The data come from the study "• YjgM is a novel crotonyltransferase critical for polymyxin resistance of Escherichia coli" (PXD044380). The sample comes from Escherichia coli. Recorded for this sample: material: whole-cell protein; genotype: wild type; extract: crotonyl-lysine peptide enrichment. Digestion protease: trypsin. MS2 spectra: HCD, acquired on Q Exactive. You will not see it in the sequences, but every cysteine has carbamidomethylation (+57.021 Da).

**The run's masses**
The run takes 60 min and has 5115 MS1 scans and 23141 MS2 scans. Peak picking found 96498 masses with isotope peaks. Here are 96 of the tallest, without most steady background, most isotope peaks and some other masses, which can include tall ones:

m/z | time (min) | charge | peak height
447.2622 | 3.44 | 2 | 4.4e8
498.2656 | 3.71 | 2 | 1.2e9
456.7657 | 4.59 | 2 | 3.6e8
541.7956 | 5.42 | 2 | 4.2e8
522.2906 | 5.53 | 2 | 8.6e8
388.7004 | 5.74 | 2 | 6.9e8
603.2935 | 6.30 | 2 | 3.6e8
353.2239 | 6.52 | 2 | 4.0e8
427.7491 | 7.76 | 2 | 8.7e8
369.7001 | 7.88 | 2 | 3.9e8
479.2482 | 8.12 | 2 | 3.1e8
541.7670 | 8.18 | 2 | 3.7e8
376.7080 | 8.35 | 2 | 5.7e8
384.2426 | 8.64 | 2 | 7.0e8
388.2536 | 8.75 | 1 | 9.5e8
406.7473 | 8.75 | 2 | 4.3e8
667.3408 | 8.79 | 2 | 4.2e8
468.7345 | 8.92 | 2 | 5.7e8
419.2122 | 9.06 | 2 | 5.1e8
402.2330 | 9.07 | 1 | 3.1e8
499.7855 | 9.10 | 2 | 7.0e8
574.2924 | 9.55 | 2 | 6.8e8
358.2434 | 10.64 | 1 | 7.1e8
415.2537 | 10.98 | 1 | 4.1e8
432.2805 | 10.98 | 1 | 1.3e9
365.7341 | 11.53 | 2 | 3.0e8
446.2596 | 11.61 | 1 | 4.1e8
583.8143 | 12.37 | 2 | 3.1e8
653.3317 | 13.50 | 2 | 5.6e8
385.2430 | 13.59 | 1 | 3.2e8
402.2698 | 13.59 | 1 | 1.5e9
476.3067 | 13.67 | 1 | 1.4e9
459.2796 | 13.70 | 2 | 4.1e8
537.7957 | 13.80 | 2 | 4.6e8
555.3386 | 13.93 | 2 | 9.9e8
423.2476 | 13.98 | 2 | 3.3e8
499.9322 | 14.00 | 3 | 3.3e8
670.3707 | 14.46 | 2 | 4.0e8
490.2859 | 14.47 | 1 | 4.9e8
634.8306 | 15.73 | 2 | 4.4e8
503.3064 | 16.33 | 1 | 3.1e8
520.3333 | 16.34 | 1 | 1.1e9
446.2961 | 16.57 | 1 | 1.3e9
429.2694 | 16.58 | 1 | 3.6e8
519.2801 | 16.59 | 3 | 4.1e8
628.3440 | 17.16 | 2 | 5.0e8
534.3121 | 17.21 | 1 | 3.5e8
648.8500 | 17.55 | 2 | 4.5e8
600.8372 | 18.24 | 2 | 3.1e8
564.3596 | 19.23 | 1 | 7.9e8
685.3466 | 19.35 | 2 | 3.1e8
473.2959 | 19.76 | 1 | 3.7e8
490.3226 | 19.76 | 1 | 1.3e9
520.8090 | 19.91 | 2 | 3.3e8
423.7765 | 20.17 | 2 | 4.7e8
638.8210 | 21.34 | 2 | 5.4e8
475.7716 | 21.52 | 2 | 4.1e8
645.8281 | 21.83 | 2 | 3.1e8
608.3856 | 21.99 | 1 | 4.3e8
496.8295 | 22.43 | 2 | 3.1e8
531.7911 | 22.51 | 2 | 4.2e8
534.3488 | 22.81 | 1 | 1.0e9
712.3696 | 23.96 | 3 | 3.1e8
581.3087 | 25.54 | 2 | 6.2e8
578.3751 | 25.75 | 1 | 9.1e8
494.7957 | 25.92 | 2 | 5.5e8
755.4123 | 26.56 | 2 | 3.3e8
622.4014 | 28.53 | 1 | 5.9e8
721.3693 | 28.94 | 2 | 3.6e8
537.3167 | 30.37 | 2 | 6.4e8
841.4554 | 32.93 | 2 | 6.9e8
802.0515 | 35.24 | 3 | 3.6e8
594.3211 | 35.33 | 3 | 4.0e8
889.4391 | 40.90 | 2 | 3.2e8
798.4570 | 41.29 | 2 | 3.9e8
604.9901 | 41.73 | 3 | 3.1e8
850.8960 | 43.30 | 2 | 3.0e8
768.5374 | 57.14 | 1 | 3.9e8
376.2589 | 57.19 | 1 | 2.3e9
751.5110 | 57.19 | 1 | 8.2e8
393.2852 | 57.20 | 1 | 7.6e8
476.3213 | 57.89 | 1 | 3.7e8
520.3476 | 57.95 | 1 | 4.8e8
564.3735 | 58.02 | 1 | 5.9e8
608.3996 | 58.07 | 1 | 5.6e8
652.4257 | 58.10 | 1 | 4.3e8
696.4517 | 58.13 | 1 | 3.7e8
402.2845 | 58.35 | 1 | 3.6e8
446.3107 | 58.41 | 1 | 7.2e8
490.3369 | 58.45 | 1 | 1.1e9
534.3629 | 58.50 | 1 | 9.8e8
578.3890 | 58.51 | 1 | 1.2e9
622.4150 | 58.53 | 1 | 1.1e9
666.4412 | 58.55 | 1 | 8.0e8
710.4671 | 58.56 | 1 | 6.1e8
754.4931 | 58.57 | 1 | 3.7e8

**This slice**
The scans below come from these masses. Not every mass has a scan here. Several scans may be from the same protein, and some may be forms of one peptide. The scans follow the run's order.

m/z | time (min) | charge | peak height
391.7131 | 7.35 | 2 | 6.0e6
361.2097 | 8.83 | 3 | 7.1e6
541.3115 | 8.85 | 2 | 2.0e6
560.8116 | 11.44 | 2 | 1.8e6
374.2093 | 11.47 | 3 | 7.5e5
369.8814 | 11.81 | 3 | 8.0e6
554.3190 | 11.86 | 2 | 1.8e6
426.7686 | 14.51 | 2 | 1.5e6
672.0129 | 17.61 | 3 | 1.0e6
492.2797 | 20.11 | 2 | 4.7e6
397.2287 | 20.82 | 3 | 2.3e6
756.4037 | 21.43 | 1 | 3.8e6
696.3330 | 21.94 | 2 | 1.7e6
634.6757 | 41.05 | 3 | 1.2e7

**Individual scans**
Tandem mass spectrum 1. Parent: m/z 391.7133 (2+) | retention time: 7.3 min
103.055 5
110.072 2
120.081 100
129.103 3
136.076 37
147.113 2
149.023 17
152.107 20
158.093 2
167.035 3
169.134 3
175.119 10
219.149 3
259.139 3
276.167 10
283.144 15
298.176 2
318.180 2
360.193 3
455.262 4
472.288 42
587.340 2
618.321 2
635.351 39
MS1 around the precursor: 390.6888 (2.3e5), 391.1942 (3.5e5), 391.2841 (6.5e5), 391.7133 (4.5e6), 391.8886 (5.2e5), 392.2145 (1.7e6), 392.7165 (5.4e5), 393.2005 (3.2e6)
First choice: unassigned

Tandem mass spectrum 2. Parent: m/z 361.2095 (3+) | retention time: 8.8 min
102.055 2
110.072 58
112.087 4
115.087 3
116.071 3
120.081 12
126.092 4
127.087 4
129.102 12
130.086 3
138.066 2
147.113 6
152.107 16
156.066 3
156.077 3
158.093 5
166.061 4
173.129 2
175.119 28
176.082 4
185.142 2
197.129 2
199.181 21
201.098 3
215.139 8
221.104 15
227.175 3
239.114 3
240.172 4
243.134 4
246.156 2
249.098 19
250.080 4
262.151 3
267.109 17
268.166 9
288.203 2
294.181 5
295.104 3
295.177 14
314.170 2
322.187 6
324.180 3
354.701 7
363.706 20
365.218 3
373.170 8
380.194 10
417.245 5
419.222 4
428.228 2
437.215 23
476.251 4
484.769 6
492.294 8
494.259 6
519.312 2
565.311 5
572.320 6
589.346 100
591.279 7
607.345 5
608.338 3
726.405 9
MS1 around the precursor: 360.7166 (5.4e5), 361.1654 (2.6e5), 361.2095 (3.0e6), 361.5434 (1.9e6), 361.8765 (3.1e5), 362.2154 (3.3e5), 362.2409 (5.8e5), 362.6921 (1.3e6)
First choice: LLEHPK(+42.01)FR
Confidence in the match: 0.90
Identified fragments: 102.055 imm E; 110.072 imm H; 112.087 imm R-NH3; 120.081 imm F; 126.092 imm K(ac)-NH3; 158.093 y1-NH3; 175.119 y1; 199.181 a2; 215.139 internal-LE-CO; 227.175 b2; 239.114 internal-EH-CO; 240.172 internal-PK(+42.01)-CO; 243.134 internal-LE; 249.098 internal-EH-H2O; 267.109 internal-EH; 268.166 internal-PK(+42.01); 295.177 y4^2+; 322.187 y2; 363.706 y5^2+; 380.194 internal-LEH; 419.222 y6-H2O^2+; 428.228 y6^2+; 476.251 y7-NH3^2+; 484.769 y7^2+; 492.294 y3; 572.320 b5-H2O; 589.346 y4; 726.405 y5

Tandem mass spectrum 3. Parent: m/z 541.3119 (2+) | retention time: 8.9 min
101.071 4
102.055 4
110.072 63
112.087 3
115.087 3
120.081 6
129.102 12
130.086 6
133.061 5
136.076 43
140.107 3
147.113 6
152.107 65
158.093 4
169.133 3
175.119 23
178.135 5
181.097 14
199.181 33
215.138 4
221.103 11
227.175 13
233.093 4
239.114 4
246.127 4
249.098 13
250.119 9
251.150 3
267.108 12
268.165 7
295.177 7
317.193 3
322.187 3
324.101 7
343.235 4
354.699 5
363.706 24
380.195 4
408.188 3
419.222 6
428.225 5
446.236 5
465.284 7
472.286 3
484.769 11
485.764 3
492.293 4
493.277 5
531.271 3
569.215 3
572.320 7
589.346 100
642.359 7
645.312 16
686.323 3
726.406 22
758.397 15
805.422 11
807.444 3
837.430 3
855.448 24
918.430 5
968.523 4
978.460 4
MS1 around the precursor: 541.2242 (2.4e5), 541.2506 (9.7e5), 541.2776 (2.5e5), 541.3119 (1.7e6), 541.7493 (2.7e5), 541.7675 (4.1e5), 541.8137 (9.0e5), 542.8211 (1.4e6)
Same neutral mass as scan 2, at another charge and at about the same time. The peaks in common include scan 2's y2, y3, y4, y4^2+, y5, y5^2+, y6^2+ and y7^2+.
First choice: LLEHPK(+42.01)FR
Confidence in the match: 0.90
Identified fragments: 102.055 imm E; 110.072 imm H; 112.087 imm R-NH3; 120.081 imm F; 158.093 y1-NH3; 175.119 y1; 199.181 a2; 227.175 b2; 239.114 internal-EH-CO; 249.098 internal-EH-H2O; 267.108 internal-EH; 268.165 internal-PK(+42.01); 295.177 y4^2+; 322.187 y2; 363.706 y5^2+; 380.195 internal-LEH; 419.222 y6-H2O^2+; 428.225 y6^2+; 465.284 a4; 484.769 y7^2+; 492.293 y3; 493.277 b4; 572.320 b5-H2O; 589.346 y4; 726.406 y5; 837.430 y6-H2O; 855.448 y6; 968.523 y7

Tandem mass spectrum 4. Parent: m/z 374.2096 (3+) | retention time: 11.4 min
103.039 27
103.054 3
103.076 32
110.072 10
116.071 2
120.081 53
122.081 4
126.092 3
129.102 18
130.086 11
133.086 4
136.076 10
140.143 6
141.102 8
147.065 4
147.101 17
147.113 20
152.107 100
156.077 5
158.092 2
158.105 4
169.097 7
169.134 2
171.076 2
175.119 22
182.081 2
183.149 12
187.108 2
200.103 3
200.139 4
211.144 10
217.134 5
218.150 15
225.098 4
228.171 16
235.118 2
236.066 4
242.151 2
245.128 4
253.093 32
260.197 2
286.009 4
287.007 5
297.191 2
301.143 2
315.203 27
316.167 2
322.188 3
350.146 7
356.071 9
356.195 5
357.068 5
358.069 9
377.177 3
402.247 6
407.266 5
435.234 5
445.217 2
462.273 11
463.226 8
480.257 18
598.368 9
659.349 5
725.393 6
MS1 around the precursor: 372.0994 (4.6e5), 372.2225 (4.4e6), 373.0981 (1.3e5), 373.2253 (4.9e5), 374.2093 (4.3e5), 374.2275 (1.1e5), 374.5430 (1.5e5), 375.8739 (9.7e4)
First choice: DHPIK(+68.03)FPAK
Confidence in the match: 0.99
Identified fragments: 110.072 imm H; 120.081 imm F; 129.102 y1-H2O; 130.086 y1-NH3; 147.113 y1; 158.105 y3^2+; 200.139 y2-H2O; 218.150 y2; 225.098 a2; 253.093 b2; 297.191 y3-H2O; 315.203 y3; 316.167 internal-FPA; 350.146 b3; 407.266 internal-PIK(+68.03); 435.234 a4; 445.217 b4-H2O; 462.273 y4; 463.226 b4; 659.349 b5

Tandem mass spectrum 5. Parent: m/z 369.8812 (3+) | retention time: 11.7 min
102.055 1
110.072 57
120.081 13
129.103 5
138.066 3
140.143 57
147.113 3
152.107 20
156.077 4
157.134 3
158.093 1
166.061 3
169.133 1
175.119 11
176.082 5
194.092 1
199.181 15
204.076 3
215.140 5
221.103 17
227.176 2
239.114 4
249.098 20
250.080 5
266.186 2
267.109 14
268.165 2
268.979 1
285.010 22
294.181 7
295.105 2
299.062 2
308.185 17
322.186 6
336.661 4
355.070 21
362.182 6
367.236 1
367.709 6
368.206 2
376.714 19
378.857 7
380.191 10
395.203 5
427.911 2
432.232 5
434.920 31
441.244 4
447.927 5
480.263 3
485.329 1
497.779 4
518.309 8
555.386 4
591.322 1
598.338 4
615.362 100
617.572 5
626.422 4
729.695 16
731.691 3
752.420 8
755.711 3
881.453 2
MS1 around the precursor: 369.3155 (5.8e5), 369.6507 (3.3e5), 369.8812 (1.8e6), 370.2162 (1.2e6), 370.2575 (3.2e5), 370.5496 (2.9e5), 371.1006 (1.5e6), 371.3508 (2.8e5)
Relative to scan 3, the neutral mass is about 26.01 Da heavier. Shared peaks include scan 3's b2, y1 and y2. Moved by the same mass, divided by the ion's charge: scan 3's y3 to 518.309, y4 to 615.362, y4^2+ to 308.185, y5 to 752.420, y5^2+ to 376.714.
First choice: LLEHPK(+68.03)FR
Confidence in the match: 0.99
Identified fragments: 102.055 imm E; 110.072 imm H; 120.081 imm F; 158.093 y1-NH3; 175.119 y1; 199.181 a2; 227.176 b2; 239.114 internal-EH-CO; 249.098 internal-EH-H2O; 266.186 internal-PK(+68.03)-CO; 267.109 internal-EH; 294.181 internal-PK(+68.03); 308.185 y4^2+; 322.186 y2; 362.182 internal-LEH-H2O; 376.714 y5^2+; 380.191 internal-LEH; 432.232 y6-H2O^2+; 497.779 y7^2+; 518.309 y3; 598.338 y4-NH3; 615.362 y4; 752.420 y5

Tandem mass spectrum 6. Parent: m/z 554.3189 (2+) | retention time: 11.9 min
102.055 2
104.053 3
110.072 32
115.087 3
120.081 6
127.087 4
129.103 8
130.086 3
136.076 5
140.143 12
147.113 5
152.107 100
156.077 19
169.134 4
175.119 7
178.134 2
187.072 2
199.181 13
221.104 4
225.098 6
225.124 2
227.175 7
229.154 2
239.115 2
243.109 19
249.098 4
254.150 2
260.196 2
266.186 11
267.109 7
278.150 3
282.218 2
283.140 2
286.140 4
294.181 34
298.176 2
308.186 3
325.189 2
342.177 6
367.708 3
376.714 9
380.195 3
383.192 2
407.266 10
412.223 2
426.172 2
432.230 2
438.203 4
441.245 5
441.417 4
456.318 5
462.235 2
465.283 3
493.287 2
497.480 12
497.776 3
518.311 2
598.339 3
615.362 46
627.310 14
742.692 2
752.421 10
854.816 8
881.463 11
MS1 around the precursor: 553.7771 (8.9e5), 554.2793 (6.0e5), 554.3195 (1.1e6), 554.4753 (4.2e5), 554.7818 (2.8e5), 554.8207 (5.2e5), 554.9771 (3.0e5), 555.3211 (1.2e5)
Same neutral mass as scan 5, at another charge and at about the same time. Shared peaks include scan 5's b2, y1, y3, y4, y4^2+, y5, y5^2+ and y7^2+.
First choice: LLEHPK(+68.03)FR
Confidence in the match: 0.99
Identified fragments: 102.055 imm E; 110.072 imm H; 120.081 imm F; 175.119 y1; 199.181 a2; 227.175 b2; 308.186 y4^2+; 376.714 y5^2+; 380.195 internal-LEH; 432.230 y6-H2O^2+; 497.776 y7^2+; 518.311 y3; 598.339 y4-NH3; 615.362 y4; 752.421 y5; 881.463 y6

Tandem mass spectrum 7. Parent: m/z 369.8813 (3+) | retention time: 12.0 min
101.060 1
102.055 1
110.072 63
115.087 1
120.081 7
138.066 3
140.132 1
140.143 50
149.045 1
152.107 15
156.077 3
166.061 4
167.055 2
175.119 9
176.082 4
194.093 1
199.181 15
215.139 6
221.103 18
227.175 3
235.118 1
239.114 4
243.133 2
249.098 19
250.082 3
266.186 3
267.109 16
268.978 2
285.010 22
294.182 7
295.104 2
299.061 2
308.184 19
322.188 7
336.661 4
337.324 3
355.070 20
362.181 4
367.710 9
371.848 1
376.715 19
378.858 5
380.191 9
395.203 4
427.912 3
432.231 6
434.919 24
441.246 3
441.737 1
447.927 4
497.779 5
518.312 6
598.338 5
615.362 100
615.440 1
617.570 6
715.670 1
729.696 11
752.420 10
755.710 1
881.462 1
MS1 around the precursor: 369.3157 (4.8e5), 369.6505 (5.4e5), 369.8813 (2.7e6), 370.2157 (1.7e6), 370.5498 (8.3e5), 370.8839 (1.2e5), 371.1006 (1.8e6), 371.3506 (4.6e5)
Same precursor as scan 5 and at about the same time. Shared peaks include scan 5's y1, y2, y3, y4, y4^2+, y5, y5^2+ and y7^2+.
First choice: LLEHPK(+68.03)FR
Confidence in the match: 0.99
Identified fragments: 102.055 imm E; 110.072 imm H; 120.081 imm F; 175.119 y1; 199.181 a2; 215.139 internal-LE-CO; 227.175 b2; 235.118 internal-HP; 239.114 internal-EH-CO; 243.133 internal-LE; 249.098 internal-EH-H2O; 266.186 internal-PK(+68.03)-CO; 267.109 internal-EH; 294.182 internal-PK(+68.03); 308.184 y4^2+; 322.188 y2; 362.181 internal-LEH-H2O; 376.715 y5^2+; 380.191 internal-LEH; 432.231 y6-H2O^2+; 497.779 y7^2+; 518.312 y3; 598.338 y4-NH3; 615.362 y4; 752.420 y5; 881.462 y6

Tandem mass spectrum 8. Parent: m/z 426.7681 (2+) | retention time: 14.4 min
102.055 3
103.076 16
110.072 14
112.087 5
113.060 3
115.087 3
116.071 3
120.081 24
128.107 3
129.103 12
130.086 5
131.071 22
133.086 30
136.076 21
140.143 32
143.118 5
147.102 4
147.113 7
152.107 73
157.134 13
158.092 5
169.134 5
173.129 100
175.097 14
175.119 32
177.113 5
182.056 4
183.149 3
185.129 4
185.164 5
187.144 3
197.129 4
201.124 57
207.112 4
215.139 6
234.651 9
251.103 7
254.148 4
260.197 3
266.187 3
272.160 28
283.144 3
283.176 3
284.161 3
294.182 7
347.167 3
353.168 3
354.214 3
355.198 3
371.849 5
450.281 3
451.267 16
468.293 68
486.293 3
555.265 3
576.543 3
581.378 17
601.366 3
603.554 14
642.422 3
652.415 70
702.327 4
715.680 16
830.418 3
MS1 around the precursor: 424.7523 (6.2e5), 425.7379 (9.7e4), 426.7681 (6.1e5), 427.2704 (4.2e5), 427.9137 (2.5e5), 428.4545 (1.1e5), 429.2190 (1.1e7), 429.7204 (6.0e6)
First choice: SLAIPK(+68.03)R
Confidence in the match: 0.98
Identified fragments: 112.087 imm R-NH3; 157.134 internal-LA-CO; 158.092 y1-NH3; 173.129 a2; 175.119 y1; 185.129 internal-LA; 201.124 b2; 254.148 b3-H2O; 266.187 internal-PK(+68.03)-CO; 272.160 b3; 294.182 internal-PK(+68.03); 354.214 y2-NH3; 450.281 y3-H2O; 451.267 y3-NH3; 468.293 y3; 581.378 y4; 652.415 y5

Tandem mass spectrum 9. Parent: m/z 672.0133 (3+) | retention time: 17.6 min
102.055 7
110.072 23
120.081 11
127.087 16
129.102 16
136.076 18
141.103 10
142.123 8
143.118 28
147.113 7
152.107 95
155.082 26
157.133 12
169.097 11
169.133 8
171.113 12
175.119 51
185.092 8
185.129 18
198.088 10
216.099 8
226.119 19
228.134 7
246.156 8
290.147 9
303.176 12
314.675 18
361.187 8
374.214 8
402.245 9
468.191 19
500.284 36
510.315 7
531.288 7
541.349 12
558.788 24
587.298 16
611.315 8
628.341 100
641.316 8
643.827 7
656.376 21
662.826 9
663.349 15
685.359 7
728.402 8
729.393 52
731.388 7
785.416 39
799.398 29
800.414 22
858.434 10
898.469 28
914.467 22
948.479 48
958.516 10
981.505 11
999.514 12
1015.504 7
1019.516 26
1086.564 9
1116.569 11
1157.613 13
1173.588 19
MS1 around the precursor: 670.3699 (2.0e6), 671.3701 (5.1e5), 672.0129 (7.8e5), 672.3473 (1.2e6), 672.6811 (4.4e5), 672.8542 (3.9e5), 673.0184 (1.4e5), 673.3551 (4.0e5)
First choice: KPK(+68.03)DFDVTTNATPEQVR
Confidence in the match: 0.95
Close rivals: K(+68.03)PKDFDVTTNATPEQVR (0.05)
Identified fragments (best match): 102.055 imm E; 120.081 imm F; 175.119 y1; 314.675 y5^2+; 402.245 y3; 531.288 y4; 558.788 y10^2+; 611.315 y5-NH3; 628.341 y5; 729.393 y6; 799.398 b6; 898.469 b7; 914.467 y8; 981.505 b8-H2O; 999.514 b8; 1015.504 y9; 1116.569 y10

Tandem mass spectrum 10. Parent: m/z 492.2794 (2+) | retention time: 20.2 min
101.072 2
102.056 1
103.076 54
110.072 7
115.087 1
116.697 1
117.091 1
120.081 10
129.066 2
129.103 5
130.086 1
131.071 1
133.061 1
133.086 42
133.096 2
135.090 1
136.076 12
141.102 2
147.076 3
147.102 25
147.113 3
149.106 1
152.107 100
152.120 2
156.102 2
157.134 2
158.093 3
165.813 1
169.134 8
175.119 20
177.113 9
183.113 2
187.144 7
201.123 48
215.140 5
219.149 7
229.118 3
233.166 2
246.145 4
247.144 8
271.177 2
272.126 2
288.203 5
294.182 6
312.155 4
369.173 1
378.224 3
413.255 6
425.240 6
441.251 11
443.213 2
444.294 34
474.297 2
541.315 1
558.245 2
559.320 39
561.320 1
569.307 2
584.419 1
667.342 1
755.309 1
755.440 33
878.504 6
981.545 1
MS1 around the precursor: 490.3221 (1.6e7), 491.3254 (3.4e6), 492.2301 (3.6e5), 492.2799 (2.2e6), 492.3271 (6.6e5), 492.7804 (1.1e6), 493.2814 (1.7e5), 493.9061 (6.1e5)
First choice: DLK(+68.03)DGVIR
Confidence in the match: 0.99
Identified fragments: 158.093 y1-NH3; 175.119 y1; 201.123 a2; 229.118 b2; 271.177 y2-NH3; 272.126 internal-DGV; 288.203 y2; 378.224 y6^2+; 425.240 b3; 444.294 y4; 541.315 y5-H2O; 559.320 y5; 755.440 y6

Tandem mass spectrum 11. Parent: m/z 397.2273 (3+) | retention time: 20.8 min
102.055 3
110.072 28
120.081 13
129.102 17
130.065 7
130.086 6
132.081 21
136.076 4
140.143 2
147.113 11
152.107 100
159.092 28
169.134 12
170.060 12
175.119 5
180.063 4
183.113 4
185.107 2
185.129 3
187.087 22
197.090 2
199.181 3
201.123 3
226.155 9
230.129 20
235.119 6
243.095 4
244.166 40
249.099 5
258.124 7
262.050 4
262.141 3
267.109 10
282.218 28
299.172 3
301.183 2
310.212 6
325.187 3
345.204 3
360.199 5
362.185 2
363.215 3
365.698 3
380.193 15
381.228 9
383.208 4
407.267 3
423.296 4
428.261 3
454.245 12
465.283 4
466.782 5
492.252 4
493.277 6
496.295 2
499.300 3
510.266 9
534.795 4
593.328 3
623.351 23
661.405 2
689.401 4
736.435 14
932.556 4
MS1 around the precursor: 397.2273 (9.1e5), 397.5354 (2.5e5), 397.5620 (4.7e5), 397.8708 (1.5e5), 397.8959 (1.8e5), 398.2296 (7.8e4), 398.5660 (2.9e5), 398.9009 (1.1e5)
First choice: AWK(+68.03)LLEHPK
Confidence in the match: 0.99
Identified fragments: 102.055 imm E; 110.072 imm H; 129.102 y1-H2O; 130.086 y1-NH3; 147.113 y1; 159.092 imm W; 226.155 y2-H2O; 230.129 a2; 244.166 y2; 258.124 b2; 362.185 internal-LEH-H2O; 363.215 y3-H2O; 380.193 internal-LEH; 381.228 y3; 423.296 internal-K(+68.03)LL; 454.245 b3; 466.782 y7^2+; 492.252 y4-H2O; 493.277 internal-LLEH; 496.295 internal-WK(+68.03)L; 510.266 y4; 623.351 y5; 736.435 y6; 932.556 y7

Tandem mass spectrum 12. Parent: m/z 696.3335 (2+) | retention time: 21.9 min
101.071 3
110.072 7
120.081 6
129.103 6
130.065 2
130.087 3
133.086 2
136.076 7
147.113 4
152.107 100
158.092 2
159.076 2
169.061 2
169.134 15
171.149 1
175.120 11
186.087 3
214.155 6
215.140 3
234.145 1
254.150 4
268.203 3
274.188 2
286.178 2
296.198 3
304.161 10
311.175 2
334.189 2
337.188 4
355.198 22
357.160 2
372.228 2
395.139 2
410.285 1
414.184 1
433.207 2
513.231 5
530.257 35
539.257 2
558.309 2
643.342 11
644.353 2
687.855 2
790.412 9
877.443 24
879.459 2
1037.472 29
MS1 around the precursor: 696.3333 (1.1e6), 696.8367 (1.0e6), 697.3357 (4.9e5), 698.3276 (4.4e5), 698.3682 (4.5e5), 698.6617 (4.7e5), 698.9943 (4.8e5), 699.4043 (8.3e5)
First choice: TGK(+68.03)CSFLPEER
Confidence in the match: 0.99
Identified fragments: 120.081 imm F; 158.092 y1-NH3; 159.076 b2; 175.120 y1; 254.150 internal-GK(+68.03); 304.161 y2; 337.188 b3-H2O; 355.198 b3; 357.160 internal-K(+68.03)C; 395.139 internal-CSF; 414.184 internal-GK(+68.03)C; 433.207 y3; 513.231 y4-NH3; 530.257 y4; 643.342 y5; 790.412 y6; 877.443 y7; 1037.472 y8

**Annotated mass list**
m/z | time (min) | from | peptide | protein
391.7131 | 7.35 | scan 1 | unassigned | -
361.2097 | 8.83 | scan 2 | LLEHPK(+42.01)FR | pcnB
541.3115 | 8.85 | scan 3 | LLEHPK(+42.01)FR | pcnB
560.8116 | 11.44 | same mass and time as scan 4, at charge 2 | DHPIK(+68.03)FPAK | xthA
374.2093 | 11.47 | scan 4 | DHPIK(+68.03)FPAK | xthA
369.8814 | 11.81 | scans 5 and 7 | LLEHPK(+68.03)FR | pcnB
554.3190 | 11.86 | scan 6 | LLEHPK(+68.03)FR | pcnB
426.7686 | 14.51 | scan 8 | SLAIPK(+68.03)R | pcnB
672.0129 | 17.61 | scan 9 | KPK(+68.03)DFDVTTNATPEQVR (site uncertain) | pcnB
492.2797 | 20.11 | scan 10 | DLK(+68.03)DGVIR | pcnB
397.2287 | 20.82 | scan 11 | AWK(+68.03)LLEHPK | pcnB
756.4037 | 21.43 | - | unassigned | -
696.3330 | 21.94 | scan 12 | TGK(+68.03)CSFLPEER | xthA
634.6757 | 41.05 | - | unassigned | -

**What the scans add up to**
- Scans 2, 3, 5, 6, 7, 8, 9, 10 and 11: 5 peptides of Poly(A) polymerase I (pcnB, P0ABF3). These scans cover residues 77-93, 186-193, 359-365 and 388-398 of its 465 residues.
- Scans 4 and 12: 2 peptides of Exodeoxyribonuclease III (xthA, P09030). These scans cover residues 117-125 and 174-184 of its 268 residues.